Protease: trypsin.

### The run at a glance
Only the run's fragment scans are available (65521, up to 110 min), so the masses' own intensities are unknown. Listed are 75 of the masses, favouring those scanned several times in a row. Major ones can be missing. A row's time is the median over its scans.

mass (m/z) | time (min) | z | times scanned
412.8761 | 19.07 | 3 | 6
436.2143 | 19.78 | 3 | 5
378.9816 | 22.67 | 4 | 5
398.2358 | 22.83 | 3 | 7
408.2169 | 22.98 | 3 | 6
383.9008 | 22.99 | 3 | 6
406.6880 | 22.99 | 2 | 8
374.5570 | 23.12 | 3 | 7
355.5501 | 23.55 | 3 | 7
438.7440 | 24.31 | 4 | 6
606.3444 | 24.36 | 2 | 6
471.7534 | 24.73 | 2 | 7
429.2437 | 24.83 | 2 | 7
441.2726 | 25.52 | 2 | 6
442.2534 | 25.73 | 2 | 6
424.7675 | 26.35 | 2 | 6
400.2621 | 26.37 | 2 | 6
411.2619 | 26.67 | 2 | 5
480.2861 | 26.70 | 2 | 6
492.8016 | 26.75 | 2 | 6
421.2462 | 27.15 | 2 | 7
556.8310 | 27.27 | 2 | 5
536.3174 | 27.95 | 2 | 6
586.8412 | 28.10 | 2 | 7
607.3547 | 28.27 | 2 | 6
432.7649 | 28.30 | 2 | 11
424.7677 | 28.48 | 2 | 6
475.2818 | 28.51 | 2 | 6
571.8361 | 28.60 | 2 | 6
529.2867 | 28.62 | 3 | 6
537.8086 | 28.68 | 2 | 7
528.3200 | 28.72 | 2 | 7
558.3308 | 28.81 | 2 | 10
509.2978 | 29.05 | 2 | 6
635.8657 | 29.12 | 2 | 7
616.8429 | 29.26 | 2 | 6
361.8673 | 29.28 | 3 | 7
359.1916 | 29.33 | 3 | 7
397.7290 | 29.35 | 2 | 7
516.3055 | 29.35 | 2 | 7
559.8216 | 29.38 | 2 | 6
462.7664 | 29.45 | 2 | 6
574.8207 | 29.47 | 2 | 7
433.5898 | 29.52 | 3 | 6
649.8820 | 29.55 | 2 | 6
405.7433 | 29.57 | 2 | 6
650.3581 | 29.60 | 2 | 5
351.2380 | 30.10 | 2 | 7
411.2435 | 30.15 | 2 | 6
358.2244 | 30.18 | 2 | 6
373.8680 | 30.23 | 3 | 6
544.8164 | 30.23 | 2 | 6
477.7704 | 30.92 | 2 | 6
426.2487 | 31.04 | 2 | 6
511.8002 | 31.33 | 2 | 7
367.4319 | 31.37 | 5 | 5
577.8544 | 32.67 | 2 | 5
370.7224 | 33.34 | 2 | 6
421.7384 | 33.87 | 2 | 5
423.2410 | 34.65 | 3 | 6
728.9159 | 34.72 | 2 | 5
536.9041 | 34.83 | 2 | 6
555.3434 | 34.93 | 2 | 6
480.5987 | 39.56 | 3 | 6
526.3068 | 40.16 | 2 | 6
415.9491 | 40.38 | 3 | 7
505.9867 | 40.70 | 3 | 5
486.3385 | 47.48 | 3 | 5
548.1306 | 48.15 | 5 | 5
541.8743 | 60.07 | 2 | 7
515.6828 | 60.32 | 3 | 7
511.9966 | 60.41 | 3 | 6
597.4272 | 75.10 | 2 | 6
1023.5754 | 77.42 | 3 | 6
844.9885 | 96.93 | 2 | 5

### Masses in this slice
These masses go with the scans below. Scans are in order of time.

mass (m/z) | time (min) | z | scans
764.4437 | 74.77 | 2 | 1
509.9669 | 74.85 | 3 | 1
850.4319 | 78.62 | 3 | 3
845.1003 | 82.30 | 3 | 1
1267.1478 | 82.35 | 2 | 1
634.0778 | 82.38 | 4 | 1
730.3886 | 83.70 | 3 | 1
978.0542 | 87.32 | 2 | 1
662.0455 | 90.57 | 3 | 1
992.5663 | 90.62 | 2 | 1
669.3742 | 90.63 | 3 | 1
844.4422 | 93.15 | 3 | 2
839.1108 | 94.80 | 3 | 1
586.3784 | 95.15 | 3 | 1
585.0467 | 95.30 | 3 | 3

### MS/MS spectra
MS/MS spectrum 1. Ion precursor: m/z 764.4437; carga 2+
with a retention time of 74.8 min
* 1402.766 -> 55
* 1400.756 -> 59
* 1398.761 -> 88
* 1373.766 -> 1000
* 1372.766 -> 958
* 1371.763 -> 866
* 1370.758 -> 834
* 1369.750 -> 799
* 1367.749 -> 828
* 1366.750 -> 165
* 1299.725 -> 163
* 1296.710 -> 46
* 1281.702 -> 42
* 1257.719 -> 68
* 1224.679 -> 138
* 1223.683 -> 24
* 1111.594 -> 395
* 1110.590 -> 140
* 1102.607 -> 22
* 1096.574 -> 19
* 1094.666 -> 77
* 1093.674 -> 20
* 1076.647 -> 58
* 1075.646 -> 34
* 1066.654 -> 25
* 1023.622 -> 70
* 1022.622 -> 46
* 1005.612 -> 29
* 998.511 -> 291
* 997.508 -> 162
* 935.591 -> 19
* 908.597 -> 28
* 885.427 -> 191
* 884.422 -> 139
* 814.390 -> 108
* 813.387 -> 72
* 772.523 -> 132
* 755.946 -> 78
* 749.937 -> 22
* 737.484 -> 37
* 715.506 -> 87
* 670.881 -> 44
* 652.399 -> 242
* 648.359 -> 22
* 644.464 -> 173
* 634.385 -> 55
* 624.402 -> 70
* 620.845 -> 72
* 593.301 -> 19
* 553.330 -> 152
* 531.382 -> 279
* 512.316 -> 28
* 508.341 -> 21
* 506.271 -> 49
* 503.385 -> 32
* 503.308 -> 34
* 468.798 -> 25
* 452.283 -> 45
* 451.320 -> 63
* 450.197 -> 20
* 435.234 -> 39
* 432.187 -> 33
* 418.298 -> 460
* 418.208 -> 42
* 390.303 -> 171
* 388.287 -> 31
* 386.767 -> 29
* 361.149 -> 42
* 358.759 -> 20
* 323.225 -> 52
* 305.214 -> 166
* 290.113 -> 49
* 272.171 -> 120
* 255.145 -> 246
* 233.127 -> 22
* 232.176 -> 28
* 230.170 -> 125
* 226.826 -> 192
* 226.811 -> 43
Identified fragments: y2 +PR 272.171 | y3 +Y 435.234 | y4 +A 506.271 | y5 +S 593.301 | y7 +GY 813.387 | y8 +A 884.422 | y9 +I 997.508 | y10 +I 1110.590 | b1 +(tmtpro)-L 418.298 | b2 +I 531.382 | b3 +I 644.464 | b4 +A 715.506 | b5 +G 772.523 | b6 +Y 935.591 | b7 +S 1022.622 | y2-NH3 255.145 | y3-NH3 418.208 | b8-H2O 1075.646 | a1 390.303 | a2 503.385 | tag ion 305.214
Proposed peptide: (tmtpro)-LIIAGYSAYPR
Confidence in the match: 0.99

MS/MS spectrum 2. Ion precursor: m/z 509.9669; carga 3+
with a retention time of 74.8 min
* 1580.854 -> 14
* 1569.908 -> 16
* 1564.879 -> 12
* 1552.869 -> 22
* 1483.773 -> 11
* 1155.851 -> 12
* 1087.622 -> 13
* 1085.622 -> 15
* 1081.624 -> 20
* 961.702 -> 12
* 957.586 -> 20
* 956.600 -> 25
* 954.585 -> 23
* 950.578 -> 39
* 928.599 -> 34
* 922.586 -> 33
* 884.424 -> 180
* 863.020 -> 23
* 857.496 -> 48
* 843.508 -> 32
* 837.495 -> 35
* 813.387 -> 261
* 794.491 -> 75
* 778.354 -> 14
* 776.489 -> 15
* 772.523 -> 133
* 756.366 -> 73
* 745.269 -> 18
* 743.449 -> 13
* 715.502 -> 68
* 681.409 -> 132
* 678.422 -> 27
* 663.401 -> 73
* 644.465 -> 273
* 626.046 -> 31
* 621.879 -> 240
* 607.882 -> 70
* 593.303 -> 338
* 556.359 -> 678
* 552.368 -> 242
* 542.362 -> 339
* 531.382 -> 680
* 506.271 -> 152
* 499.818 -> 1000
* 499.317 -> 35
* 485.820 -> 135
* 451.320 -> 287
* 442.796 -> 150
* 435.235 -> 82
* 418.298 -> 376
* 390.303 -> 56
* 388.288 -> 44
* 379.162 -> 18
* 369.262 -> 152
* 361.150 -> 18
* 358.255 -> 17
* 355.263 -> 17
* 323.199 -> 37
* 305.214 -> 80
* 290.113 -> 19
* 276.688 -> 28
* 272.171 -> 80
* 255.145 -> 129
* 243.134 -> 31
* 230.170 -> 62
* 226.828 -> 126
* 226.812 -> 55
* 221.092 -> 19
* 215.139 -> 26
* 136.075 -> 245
Same neutral mass as scan 1, in a different charge state and at about the same time. Shared peaks include that scan's b4, b5, y2, y3, y4, y5, y7 and y8.
Identified fragments: y2 +PR 272.171 | y3 +Y 435.235 | y4 +A 506.271 | y5 +S 593.303 | y6 +Y 756.366 | y7 +G 813.387 | y8 +A 884.424 | b1 +(tmtpro)-L 418.298 | b2 +I 531.382 | b3 +I 644.465 | b4 +A 715.502 | b5 +G 772.523 | y2-NH3 255.145 | a1 390.303 | internal AGYS 379.162 | immonium Y 136.075 | tag ion 305.214
Proposed peptide: (tmtpro)-LIIAGYSAYPR
Confidence in the match: 0.99

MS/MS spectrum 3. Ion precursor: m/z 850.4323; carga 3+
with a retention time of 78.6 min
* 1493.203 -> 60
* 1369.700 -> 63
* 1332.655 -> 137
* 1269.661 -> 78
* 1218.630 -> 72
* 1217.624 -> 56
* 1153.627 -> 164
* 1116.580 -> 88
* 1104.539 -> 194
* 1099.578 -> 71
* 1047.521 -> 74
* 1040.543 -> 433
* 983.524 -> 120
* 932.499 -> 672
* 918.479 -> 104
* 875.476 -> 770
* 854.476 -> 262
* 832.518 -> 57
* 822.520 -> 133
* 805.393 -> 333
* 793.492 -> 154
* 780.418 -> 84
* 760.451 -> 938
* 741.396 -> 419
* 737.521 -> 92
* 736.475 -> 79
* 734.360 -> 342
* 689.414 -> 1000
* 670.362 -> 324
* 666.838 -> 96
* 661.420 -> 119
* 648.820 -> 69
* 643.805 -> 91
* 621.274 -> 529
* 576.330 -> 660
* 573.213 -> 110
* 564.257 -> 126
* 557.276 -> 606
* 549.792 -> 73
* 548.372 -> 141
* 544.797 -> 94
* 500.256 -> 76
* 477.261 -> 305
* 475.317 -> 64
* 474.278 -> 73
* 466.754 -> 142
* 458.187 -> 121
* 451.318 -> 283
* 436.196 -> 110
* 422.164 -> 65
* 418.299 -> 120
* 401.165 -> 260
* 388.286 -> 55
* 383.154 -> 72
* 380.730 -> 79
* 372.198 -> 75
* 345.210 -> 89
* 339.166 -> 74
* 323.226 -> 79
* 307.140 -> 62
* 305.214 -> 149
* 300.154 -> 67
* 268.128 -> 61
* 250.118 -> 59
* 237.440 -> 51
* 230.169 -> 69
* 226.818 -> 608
Identified fragments: y3 +NM(ox)R 436.196 | y4 +Q 564.257 | y5 +G 621.274 | y6 +L 734.360 | y7 +A 805.393 | y8 +L 918.479 | y9 +E 1047.521 | y10 +G 1104.539 | b2 +(tmtpro)-GD 477.261 | b3 +V 576.330 | b4 +L 689.414 | b5 +A 760.451 | b6 +D 875.476 | b7 +G 932.499 | b9 +PS 1116.580 | b10 +T 1217.624 | b11 +D 1332.655 | y3-CH4SO 372.198 | y4-CH4SO 500.256 | y5-CH4SO 557.276 | y6-CH4SO 670.362 | y7-CH4SO 741.396 | y8-CH4SO 854.476 | y9-CH4SO 983.524 | y10-CH4SO 1040.543 | y11-CH4SO 1153.627 | y13-CH4SO 1369.700 | a4 661.420 | internal LAD 300.154 | internal PSTD 401.165 | tag ion 305.214 | b10 isotope 1218.630
Proposed peptide: (tmtpro)-GDVLADGPSTDLGELALGQNM(ox)R
Confidence in the match: 0.99

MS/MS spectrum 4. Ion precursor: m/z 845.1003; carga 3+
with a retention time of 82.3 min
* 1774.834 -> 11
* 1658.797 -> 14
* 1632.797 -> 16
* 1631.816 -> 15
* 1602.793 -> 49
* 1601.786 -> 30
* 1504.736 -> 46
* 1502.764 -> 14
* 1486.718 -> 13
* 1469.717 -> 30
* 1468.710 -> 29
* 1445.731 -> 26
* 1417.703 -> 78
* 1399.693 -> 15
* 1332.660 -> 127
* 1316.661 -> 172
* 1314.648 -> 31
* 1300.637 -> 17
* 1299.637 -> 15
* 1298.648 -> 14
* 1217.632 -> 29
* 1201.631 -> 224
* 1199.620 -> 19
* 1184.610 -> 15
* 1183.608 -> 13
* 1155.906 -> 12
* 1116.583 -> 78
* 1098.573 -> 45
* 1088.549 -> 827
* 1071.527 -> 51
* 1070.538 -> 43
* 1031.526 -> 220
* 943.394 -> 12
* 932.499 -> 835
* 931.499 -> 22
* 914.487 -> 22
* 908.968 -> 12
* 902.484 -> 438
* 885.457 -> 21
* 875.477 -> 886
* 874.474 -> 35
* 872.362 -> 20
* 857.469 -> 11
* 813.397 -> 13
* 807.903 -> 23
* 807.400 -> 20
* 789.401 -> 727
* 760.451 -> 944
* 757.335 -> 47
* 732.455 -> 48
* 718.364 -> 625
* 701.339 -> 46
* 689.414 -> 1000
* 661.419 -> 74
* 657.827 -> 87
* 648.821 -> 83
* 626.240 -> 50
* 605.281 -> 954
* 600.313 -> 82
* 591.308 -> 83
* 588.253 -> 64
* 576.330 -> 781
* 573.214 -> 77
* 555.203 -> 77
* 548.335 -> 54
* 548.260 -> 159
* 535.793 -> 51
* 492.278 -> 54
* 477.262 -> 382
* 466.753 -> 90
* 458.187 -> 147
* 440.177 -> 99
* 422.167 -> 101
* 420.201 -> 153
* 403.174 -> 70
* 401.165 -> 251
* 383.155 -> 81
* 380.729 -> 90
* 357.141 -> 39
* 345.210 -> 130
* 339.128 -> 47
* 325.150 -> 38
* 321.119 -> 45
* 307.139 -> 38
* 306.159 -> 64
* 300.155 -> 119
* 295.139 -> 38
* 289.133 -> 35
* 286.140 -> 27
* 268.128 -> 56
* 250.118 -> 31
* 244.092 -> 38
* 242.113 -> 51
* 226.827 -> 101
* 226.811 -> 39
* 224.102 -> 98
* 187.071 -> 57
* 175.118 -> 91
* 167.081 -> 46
Against scan 3, this peptide measures about 16.00 Da lighter. Shared peaks include that scan's b3, b4, b5, b6, b7, b9, b10 and b11. Moved by the same mass: that scan's y3 to 420.201, y4 to 548.260, y5 to 605.281, y6 to 718.364, y7 to 789.401.
Identified fragments: y1 +R 175.118 | y2 +M 306.159 | y3 +N 420.201 | y4 +Q 548.260 | y5 +G 605.281 | y6 +L 718.364 | y7 +A 789.401 | y8 +L 902.484 | y9 +E 1031.526 | y10 +G 1088.549 | y11 +L 1201.631 | y12 +D 1316.661 | y13 +T 1417.703 | y14 +S 1504.736 | y15 +P 1601.786 | b2 +(tmtpro)-GD 477.262 | b3 +V 576.330 | b4 +L 689.414 | b5 +A 760.451 | b6 +D 875.477 | b7 +G 932.499 | b9 +PS 1116.583 | b10 +T 1217.632 | b11 +D 1332.660 | b12 +L 1445.731 | b13 +G 1502.764 | b14 +E 1631.816 | y2-NH3 289.133 | y3-NH3 403.174 | y5-NH3 588.253 | y6-NH3 701.339 | y8-NH3 885.457 | y10-H2O 1070.538 | y10-NH3 1071.527 | y11-NH3 1184.610 | y12-H2O 1298.648 | y12-NH3 1299.637 | y13-H2O 1399.693 | y14-H2O 1486.718 | b6-H2O 857.469 | b7-H2O 914.487 | b9-H2O 1098.573 | b10-H2O 1199.620 | b11-H2O 1314.648 | a3 548.335 | a4 661.419 | a5 732.455 | internal AD 187.071 | internal GPS-H2O 224.102 | internal GPS 242.113 | internal ADG 244.092 | internal PST-H2O 268.128 | internal PST 286.140 | internal LAD 300.155 | internal DGPS 357.141 | internal PSTD 401.165 | y12-NH3 isotope 1300.637 | y15 isotope 1602.793
Proposed peptide: (tmtpro)-GDVLADGPSTDLGELALGQNMR
Confidence in the match: 0.99

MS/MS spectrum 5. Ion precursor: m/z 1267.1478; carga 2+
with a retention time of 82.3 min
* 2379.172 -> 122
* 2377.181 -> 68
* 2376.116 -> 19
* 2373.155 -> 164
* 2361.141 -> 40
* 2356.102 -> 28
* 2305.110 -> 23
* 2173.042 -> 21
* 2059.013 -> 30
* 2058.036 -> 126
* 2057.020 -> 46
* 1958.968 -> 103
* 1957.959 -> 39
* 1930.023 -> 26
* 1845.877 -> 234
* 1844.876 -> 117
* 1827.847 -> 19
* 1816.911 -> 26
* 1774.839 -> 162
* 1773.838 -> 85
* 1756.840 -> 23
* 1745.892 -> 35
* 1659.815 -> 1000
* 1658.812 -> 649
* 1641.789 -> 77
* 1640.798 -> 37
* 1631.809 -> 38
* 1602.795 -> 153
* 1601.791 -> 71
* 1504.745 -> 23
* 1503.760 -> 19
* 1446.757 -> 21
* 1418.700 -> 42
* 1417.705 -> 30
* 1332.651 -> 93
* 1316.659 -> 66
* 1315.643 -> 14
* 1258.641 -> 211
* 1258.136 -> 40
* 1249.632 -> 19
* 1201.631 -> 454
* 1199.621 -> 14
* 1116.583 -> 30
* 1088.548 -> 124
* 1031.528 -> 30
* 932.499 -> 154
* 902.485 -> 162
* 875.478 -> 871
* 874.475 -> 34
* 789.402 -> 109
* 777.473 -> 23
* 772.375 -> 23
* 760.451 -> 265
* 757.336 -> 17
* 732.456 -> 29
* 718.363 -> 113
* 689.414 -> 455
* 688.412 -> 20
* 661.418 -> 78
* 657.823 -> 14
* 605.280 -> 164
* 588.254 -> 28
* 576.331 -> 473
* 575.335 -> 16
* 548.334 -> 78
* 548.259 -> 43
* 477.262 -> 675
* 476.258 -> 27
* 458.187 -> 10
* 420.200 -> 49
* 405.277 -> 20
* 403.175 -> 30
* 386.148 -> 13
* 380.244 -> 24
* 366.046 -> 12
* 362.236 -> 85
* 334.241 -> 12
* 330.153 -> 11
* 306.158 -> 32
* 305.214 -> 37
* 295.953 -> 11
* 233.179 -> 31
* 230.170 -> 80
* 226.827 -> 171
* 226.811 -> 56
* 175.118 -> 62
The same neutral mass as scan 4, in a different charge state and at about the same time. Recurring here: scan 4's y8, y9, y10, y11, y12, y13, y14 and y15.
Identified fragments: y1 +R 175.118 | y2 +M 306.158 | y3 +N 420.200 | y4 +Q 548.259 | y5 +G 605.280 | y6 +L 718.363 | y7 +A 789.402 | y8 +L 902.485 | y9 +E 1031.528 | y10 +G 1088.548 | y11 +L 1201.631 | y12 +D 1316.659 | y13 +T 1417.705 | y14 +S 1504.745 | y15 +P 1601.791 | y16 +G 1658.812 | y17 +D 1773.838 | y18 +A 1844.876 | y19 +L 1957.959 | y20 +V 2057.020 | b1 +(tmtpro)-G 362.236 | b2 +D 477.262 | b3 +V 576.331 | b4 +L 689.414 | b5 +A 760.451 | b6 +D 875.478 | b7 +G 932.499 | b9 +PS 1116.583 | b11 +TD 1332.651 | b14 +LGE 1631.809 | y3-NH3 403.175 | y5-NH3 588.254 | y7-NH3 772.375 | y16-H2O 1640.798 | y16-NH3 1641.789 | y18-NH3 1827.847 | b10-H2O 1199.621 | a1 334.241 | a3 548.334 | a4 661.418 | a5 732.456 | p-H2O++ 1258.136 | p-NH3++ 1258.641 | tag ion 305.214 | y13 isotope 1418.700 | y16 isotope 1659.815 | y17 isotope 1774.839 | y18 isotope 1845.877
Proposed peptide: (tmtpro)-GDVLADGPSTDLGELALGQNMR
Confidence in the match: 0.99

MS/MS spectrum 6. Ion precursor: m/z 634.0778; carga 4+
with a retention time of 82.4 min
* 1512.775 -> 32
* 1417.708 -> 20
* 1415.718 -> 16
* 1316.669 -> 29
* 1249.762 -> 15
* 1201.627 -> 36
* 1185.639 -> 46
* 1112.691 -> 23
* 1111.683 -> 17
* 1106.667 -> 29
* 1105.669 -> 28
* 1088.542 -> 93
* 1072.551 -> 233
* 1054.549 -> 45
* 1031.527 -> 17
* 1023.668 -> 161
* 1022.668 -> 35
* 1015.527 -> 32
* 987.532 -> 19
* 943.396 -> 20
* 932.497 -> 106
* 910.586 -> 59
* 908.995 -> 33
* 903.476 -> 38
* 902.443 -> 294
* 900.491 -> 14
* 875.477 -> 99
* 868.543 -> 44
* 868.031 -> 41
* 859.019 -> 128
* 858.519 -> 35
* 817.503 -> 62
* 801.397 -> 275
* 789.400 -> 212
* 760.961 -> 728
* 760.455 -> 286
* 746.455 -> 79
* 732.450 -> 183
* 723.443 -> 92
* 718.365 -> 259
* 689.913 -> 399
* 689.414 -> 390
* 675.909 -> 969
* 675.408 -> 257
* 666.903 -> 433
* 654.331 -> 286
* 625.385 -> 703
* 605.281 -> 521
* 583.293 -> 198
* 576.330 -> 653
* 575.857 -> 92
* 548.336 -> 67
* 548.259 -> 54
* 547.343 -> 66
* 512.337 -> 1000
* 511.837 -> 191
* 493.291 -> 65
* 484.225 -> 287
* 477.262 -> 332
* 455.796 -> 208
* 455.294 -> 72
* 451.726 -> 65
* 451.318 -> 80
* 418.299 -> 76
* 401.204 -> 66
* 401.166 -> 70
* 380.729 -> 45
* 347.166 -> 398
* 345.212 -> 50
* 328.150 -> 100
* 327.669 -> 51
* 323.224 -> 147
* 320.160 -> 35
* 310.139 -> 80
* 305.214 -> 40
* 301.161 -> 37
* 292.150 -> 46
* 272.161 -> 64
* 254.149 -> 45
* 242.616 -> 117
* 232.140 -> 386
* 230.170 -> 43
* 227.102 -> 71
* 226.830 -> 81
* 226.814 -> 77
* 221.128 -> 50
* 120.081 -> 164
The same neutral mass as scan 5, in a different charge state and at about the same time. Shared peaks include that scan's y5, y6, y7, y9, y10, y11, y12 and y13.
Identified fragments: y4 548.259 | y5 +G 605.281 | y6 +L 718.365 | y7 +A 789.400 | y9 +EL 1031.527 | y10 +G 1088.542 | y11 +L 1201.627 | y12 +D 1316.669 | y13 +T 1417.708 | y15++ +PS 801.397 | b2 +(tmtpro)-GD 477.262 | b3 +V 576.330 | b4 +L 689.414 | b5 +A 760.455 | b6 +D 875.477 | b7 +G 932.497 | a3 548.336 | a5 732.450 | internal PSTD 401.166 | tag ion 305.214
Proposed peptide: (tmtpro)-GDVLADGPSTDLGELALGQNMR
Confidence in the match: 0.99

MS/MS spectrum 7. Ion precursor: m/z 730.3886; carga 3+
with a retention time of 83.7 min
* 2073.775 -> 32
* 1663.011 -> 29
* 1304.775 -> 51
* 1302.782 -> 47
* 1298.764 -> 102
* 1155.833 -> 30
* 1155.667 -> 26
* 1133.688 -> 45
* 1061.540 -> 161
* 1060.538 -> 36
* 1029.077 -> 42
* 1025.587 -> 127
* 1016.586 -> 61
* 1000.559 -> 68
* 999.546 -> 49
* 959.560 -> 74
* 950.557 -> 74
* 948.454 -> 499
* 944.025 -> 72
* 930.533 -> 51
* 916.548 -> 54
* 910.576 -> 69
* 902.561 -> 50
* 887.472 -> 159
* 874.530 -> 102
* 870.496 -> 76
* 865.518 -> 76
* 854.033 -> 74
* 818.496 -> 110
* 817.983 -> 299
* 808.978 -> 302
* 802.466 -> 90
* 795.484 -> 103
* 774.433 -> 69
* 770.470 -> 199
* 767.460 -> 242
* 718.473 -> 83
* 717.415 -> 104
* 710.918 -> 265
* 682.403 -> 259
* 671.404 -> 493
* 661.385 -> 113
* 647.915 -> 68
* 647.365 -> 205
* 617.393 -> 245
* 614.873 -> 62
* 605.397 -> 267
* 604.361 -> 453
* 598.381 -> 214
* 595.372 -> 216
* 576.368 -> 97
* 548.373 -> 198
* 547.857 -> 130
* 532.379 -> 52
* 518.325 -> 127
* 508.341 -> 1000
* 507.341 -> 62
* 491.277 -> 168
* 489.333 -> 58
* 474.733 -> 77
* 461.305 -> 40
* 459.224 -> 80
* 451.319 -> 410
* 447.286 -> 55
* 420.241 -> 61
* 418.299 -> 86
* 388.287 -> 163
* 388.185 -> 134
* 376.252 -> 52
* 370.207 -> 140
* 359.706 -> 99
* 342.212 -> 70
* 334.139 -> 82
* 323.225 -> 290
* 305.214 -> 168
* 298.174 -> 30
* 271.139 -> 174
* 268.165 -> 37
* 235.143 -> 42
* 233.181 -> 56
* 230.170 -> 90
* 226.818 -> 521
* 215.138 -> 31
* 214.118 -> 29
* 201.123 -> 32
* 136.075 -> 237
Identified fragments: y1 +K(tmtpro) 451.319 | y2 +G 508.341 | y3 +S 595.372 | y4 +S 682.403 | y5 +L 795.484 | y7++ +GE 491.277 | b1 +(tmtpro)-A 376.252 | b2 +A 447.286 | b3 +A 518.325 | b4 +E 647.365 | b7 +ADD 948.454 | b8 +I 1061.540 | internal FGE 334.139 | tag ion 305.214
Proposed peptide: (tmtpro)-AAAEADDIFGELSSGK(tmtpro)
Confidence in the match: 0.99

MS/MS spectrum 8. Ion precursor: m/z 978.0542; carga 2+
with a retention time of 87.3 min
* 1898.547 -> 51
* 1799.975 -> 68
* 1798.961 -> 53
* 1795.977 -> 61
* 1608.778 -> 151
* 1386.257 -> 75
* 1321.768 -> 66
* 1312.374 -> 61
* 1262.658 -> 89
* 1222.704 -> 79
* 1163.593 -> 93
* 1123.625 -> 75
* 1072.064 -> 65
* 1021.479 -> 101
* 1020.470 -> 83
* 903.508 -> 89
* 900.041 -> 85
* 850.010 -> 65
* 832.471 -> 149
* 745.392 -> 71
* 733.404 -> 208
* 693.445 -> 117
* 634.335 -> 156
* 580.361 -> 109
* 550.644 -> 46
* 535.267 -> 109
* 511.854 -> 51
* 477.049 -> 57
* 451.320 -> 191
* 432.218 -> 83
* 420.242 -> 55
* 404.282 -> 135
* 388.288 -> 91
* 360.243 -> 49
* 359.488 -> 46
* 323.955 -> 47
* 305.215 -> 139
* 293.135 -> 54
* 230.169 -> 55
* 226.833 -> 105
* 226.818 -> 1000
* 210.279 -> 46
Identified fragments: y1 +K(tmtpro) 451.320 | y2 +E 580.361 | y3 +L 693.445 | y7 1123.625 | y8 +V 1222.704 | y9 +V 1321.768 | b1 +(tmtpro)-D 420.242 | b2 +D 535.267 | b3 +V 634.335 | b4 +V 733.404 | b5 +V 832.471 | b6 +A 903.508 | b8 +ME 1163.593 | b9 +V 1262.658 | tag ion 305.215
Proposed peptide: (tmtpro)-DDVVVAMEVLEK(tmtpro)
Confidence in the match: 0.99

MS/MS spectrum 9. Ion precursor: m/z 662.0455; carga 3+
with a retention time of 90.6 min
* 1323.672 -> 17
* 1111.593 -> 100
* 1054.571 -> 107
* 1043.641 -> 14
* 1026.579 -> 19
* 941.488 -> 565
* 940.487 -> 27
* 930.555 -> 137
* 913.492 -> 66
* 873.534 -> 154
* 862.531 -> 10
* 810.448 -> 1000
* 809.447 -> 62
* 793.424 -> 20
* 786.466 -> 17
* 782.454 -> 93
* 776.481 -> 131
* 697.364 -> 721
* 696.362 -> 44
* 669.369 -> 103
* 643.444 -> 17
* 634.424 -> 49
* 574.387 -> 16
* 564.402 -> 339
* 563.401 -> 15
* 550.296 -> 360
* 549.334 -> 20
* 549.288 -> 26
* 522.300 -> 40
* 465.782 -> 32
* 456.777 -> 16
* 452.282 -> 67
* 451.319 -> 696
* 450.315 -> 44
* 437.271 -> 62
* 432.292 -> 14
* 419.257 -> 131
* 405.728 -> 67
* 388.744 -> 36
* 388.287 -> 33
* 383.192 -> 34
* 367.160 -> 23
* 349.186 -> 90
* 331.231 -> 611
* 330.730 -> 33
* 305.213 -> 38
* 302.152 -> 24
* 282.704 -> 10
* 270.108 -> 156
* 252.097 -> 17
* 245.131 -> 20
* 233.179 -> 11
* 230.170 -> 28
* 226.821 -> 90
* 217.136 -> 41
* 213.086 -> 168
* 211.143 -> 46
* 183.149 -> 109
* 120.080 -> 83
Identified fragments: y1 +K(tmtpro) 451.319 | y2 +L 564.402 | y2++ 282.704 | y3++ +P 331.231 | y4 +D 776.481 | y4++ 388.744 | y5 +P 873.534 | y5++ 437.271 | y6 +G 930.555 | y6++ 465.782 | y7 +L 1043.641 | b1 +(tmtpro)-N 419.257 | b2 +M 550.296 | b3 +F 697.364 | b4 +L 810.448 | b5 +M 941.488 | b6 +L 1054.571 | b7 +G 1111.593 | b9 +PD 1323.672 | y3-H2O 643.444 | y6-H2O++ 456.777 | b4-NH3 793.424 | a2 522.300 | a3 669.369 | a4 782.454 | a5 913.492 | a6 1026.579 | internal PL-CO 183.149 | internal PL 211.143 | internal PD 213.086 | internal LM-CO 217.136 | internal LM 245.131 | internal GPD 270.108 | internal MLG 302.152 | internal GPDP 367.160 | internal LGPD 383.192 | immonium F 120.080 | tag ion 305.213
Proposed peptide: (tmtpro)-NMFLMLGPDPLK(tmtpro)
Confidence in the match: 0.99

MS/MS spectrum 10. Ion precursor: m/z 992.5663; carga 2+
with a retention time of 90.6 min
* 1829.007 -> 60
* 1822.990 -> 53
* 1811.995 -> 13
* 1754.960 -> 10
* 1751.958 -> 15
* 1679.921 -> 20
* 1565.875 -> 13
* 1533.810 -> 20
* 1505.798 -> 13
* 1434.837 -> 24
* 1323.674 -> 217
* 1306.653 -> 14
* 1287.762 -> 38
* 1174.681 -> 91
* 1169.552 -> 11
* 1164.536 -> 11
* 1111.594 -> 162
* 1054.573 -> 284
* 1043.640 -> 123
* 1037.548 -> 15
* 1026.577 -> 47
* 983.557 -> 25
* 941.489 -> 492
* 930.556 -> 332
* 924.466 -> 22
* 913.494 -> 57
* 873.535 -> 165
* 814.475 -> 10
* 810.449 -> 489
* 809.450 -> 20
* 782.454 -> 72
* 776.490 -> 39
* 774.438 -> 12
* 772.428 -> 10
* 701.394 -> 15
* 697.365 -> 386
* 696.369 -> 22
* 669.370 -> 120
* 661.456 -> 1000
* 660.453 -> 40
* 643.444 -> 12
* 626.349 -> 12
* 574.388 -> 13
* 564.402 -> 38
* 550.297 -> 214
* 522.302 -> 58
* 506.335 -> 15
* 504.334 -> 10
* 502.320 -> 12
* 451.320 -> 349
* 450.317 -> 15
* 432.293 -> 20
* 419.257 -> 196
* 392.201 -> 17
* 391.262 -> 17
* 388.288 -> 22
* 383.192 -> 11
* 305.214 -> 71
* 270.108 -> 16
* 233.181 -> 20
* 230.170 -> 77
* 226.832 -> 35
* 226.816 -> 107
The same neutral mass as scan 9, at another charge and at about the same time. Shared peaks include scan 9's b7, b9, y1, y2, y4, y5, y6 and y7.
Identified fragments: y1 +K(tmtpro) 451.320 | y2 +L 564.402 | y3 +P 661.456 | y4 +D 776.490 | y5 +P 873.535 | y6 +G 930.556 | y7 +L 1043.640 | y8 +M 1174.681 | y9 +L 1287.762 | y10 +F 1434.837 | y11 +M 1565.875 | b1 +(tmtpro)-N 419.257 | b2 +M 550.297 | b3 +F 697.365 | b4 +L 810.449 | b5 +M 941.489 | b6 +L 1054.573 | b7 +G 1111.594 | b9 +PD 1323.674 | b11 +PL 1533.810 | y3-H2O 643.444 | y11-H2O++ 774.438 | b5-NH3 924.466 | b6-NH3 1037.548 | b9-NH3 1306.653 | a1 391.262 | a2 522.302 | a3 669.370 | a4 782.454 | a5 913.494 | a6 1026.577 | p-H2O++ 983.557 | internal GPD 270.108 | internal LGPD 383.192 | internal MFL 392.201 | tag ion 305.214
Proposed peptide: (tmtpro)-NMFLMLGPDPLK(tmtpro)
Confidence in the match: 0.99

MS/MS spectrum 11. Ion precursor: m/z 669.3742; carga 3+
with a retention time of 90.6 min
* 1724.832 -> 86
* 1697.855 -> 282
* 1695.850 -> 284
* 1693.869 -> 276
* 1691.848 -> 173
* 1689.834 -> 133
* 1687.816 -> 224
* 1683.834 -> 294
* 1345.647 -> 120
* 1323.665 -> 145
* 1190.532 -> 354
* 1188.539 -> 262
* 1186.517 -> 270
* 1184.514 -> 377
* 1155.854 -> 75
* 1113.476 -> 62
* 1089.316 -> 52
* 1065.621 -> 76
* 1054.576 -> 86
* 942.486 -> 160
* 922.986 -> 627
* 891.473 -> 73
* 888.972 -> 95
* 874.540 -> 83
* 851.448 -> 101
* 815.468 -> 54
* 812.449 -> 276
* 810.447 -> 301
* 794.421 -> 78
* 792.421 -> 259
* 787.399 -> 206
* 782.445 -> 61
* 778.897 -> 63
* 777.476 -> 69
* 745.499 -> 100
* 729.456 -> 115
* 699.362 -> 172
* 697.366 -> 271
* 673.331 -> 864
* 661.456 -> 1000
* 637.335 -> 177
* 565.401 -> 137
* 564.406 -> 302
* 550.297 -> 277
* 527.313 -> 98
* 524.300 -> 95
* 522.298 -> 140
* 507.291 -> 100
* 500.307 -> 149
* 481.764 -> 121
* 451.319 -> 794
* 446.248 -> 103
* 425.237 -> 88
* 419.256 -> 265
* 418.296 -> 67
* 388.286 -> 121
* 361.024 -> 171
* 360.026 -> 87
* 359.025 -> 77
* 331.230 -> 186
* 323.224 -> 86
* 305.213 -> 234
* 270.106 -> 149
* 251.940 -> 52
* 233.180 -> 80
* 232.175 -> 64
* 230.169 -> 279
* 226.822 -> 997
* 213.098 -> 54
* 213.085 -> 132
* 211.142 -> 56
Against scan 10, the neutral mass is about 21.98 Da heavier. Shared peaks include that scan's b1, b2, b3, b4, b6, y1, y2 and y3. Shifted by that mass: that scan's b9 to 1345.647, y7 to 1065.621.
Identified fragments: y1 +K(tmtpro) 451.319 | y2 +L 564.406 | y3 +P 661.456 | y3++ 331.230 | y7 1065.621 | y11++ 794.421 | b1 +(tmtpro)-N 419.256 | b2 +M 550.297 | b3 +F 697.366 | b4 +L 810.447 | b6 +ML 1054.576 | b9 +GPD(na) 1345.647 | a2 522.298 | tag ion 305.213
Proposed peptide: (tmtpro)-NMFLMLGPDPLK(tmtpro) plus a sodium ion in place of a proton (+21.982 Da), site not determined
Confidence in the match: 0.90

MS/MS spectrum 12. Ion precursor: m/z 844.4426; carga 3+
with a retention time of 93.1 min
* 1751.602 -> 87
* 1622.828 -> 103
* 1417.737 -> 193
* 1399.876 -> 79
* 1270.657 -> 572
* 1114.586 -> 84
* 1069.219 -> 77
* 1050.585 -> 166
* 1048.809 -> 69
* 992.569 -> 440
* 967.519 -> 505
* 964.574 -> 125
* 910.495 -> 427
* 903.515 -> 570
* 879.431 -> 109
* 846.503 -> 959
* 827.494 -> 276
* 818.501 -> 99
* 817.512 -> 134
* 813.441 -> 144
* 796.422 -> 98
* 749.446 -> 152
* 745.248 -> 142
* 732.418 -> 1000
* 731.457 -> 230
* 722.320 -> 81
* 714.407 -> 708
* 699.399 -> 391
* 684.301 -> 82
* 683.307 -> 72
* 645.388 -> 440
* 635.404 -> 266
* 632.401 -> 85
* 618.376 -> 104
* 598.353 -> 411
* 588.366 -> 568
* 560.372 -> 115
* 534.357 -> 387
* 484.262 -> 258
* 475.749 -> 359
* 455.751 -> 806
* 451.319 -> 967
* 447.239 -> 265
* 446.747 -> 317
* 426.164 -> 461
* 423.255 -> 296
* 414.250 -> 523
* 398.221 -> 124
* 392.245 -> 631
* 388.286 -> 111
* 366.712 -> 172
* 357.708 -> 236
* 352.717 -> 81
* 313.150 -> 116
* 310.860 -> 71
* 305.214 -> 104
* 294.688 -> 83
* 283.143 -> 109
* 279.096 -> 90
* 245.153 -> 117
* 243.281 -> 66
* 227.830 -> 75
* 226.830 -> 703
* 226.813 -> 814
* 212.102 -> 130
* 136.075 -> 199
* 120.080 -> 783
Identified fragments: y1 +K(tmtpro) 451.319 | y2 +M(ox) 598.353 | y3 +T 699.399 | y4 +N 813.441 | y5 +P 910.495 | y5++ 455.751 | y6 +G 967.519 | y6++ 484.262 | y7 +F 1114.586 | b1 +(tmtpro)-S 392.245 | b3 +PV 588.366 | b4 +G 645.388 | b5 +S 732.418 | b7 +LF 992.569 | b9 +YD 1270.657 | b10 +F 1417.737 | y2-CH4SO 534.357 | y3-CH4SO 635.404 | y4-CH4SO 749.446 | y4-NH3 796.422 | y4-H2O++ 398.221 | y5-CH4SO 846.503 | y5-H2O++ 446.747 | y5-NH3++ 447.239 | y6-CH4SO 903.515 | y6-NH3++ 475.749 | y7-CH4SO 1050.585 | b5-H2O 714.407 | b6-H2O 827.494 | a3 560.372 | a7 964.574 | internal PN 212.102 | internal YD 279.096 | internal PNT 313.150 | internal FYD 426.164 | immonium F 120.080 | immonium Y 136.075 | tag ion 305.214
Proposed peptide: (tmtpro)-SPVGSLFYDFFGPNTM(ox)K(tmtpro)
Confidence in the match: 0.99

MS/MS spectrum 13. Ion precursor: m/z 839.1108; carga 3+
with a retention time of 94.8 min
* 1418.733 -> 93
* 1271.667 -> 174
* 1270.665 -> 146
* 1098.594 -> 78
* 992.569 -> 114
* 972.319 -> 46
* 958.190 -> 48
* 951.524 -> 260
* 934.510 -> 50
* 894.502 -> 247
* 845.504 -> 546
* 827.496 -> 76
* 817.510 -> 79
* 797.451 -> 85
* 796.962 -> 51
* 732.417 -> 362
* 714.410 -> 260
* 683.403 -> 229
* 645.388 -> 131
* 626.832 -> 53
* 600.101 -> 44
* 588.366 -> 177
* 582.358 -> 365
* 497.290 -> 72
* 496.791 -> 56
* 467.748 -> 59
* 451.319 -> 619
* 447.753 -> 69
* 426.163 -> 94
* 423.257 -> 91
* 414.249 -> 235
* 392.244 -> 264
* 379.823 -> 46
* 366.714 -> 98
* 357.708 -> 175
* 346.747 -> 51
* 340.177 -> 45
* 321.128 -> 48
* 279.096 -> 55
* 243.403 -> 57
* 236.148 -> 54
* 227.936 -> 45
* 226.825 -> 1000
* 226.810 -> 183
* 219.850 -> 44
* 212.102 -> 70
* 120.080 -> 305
Relative to scan 12, this peptide measures about 16.00 Da lighter. Recurring here: scan 12's b1, b3, b4, b5, b7, b9 and y1. Shifted by that mass, divided by the ion's charge: that scan's y2 to 582.358, y3 to 683.403, y4 to 797.451, y5 to 894.502, y5++ to 447.753.
Identified fragments: y1 +K(tmtpro) 451.319 | y2 +M 582.358 | y3 +T 683.403 | y4 +N 797.451 | y5 +P 894.502 | y5++ 447.753 | y6 +G 951.524 | y7 +F 1098.594 | b1 +(tmtpro)-S 392.244 | b3 +PV 588.366 | b4 +G 645.388 | b5 +S 732.417 | b6 +L 845.504 | b7 +F 992.569 | b9 +YD 1270.665 | y6-NH3++ 467.748 | b5-H2O 714.410 | b6-H2O 827.496 | a6 817.510 | internal PN 212.102 | internal YD 279.096 | internal FYD 426.163 | immonium F 120.080 | b9 isotope 1271.667
Proposed peptide: (tmtpro)-SPVGSLFYDFFGPNTMK(tmtpro)
Confidence in the match: 0.99

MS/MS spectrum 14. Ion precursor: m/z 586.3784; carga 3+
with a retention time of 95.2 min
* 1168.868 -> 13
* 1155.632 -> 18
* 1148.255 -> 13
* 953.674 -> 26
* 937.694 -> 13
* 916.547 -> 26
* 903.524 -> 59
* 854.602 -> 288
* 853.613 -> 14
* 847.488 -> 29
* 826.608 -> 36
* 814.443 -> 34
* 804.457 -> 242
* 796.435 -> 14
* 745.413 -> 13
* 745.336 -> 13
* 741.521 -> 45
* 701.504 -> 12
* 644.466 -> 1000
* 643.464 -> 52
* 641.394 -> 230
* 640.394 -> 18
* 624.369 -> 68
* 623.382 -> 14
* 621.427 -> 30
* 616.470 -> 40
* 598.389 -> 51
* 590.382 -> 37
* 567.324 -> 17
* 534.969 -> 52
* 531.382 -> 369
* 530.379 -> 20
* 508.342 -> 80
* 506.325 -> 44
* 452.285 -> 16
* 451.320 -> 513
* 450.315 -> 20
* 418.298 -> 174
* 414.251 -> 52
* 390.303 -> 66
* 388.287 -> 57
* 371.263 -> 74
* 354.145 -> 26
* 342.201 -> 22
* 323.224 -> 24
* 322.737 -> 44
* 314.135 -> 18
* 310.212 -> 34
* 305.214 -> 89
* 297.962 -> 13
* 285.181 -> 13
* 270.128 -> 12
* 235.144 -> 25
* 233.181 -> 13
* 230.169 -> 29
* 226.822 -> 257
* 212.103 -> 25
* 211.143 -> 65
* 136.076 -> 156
Identified fragments: y1 +K(tmtpro) 451.320 | y2 +W(kyn) 641.394 | y3 +Y 804.457 | y4 +V 903.524 | b1 +(tmtpro)-I 418.298 | b2 +L 531.382 | b3 +L 644.466 | b4 +P 741.521 | b5 +L 854.602 | b6 +V 953.674 | y2-H2O 623.382 | y2-NH3 624.369 | a1 390.303 | a3 616.470 | a5 826.608 | internal LP 211.143 | internal PLV 310.212 | internal YW(kyn) 354.145 | immonium Y 136.076 | tag ion 305.214
Proposed peptide: (tmtpro)-ILLPLVYW(kyn)K(tmtpro)
Confidence in the match: 0.70
Close rivals: (tmtpro)-LLLPLVYW(kyn)K(tmtpro) (0.10); (tmtpro)-ILIPLVYW(kyn)K(tmtpro) (0.10)
I/L variants: identical fragment masses.

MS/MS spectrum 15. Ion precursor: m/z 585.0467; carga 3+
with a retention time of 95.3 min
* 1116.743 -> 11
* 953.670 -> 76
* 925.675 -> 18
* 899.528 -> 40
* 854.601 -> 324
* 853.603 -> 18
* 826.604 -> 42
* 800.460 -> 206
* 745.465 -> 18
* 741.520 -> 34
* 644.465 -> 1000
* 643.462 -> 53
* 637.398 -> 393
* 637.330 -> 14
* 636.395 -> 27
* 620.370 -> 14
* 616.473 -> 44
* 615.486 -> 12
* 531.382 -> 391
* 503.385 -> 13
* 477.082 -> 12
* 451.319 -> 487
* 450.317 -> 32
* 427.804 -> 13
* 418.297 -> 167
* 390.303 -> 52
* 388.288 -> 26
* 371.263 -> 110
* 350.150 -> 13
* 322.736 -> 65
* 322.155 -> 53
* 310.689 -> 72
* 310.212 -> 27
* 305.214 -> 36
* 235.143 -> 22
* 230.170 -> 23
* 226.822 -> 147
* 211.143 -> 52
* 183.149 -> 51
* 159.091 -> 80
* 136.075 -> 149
Identified fragments: y1 +K(tmtpro) 451.319 | y2 +W 637.398 | y3 +Y 800.460 | y4 +V 899.528 | b1 +(tmtpro)-I 418.297 | b2 +L 531.382 | b3 +L 644.465 | b4 +P 741.520 | b5 +L 854.601 | b6 +V 953.670 | b7 +Y 1116.743 | y2-NH3 620.370 | y2-NH3++ 310.689 | a1 390.303 | a2 503.385 | a3 616.473 | a5 826.604 | a6 925.675 | internal LP-CO 183.149 | internal LP 211.143 | internal PLV 310.212 | internal YW-CO 322.155 | internal YW 350.150 | immonium Y 136.075 | immonium W 159.091 | tag ion 305.214
Proposed peptide: (tmtpro)-ILLPLVYWK(tmtpro)
Confidence in the match: 0.50
Close rivals: (tmtpro)-LLLPLVYWK(tmtpro) (0.30); (tmtpro)-ILIPLVYWK(tmtpro) (0.15)
I/L variants: identical fragment masses.

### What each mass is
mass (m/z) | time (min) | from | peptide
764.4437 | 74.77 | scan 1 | (tmtpro)-LIIAGYSAYPR
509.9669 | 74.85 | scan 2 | (tmtpro)-LIIAGYSAYPR
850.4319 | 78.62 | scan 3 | (tmtpro)-GDVLADGPSTDLGELALGQNM(ox)R
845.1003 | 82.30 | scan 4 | (tmtpro)-GDVLADGPSTDLGELALGQNMR
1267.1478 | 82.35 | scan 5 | (tmtpro)-GDVLADGPSTDLGELALGQNMR
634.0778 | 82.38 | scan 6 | (tmtpro)-GDVLADGPSTDLGELALGQNMR
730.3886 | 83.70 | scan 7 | (tmtpro)-AAAEADDIFGELSSGK(tmtpro)
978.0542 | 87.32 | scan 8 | (tmtpro)-DDVVVAMEVLEK(tmtpro)
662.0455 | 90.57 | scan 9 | (tmtpro)-NMFLMLGPDPLK(tmtpro)
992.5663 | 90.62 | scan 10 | (tmtpro)-NMFLMLGPDPLK(tmtpro)
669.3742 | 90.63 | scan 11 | (tmtpro)-NMFLMLGPDPLK(tmtpro) with a sodium ion in place of a proton (+21.982 Da) (unlocalised)
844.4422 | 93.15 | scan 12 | (tmtpro)-SPVGSLFYDFFGPNTM(ox)K(tmtpro)
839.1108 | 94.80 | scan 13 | (tmtpro)-SPVGSLFYDFFGPNTMK(tmtpro)
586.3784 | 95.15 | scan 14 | (tmtpro)-ILLPLVYW(kyn)K(tmtpro) (I or L uncertain)
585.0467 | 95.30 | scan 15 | (tmtpro)-ILLPLVYWK(tmtpro) (I or L uncertain)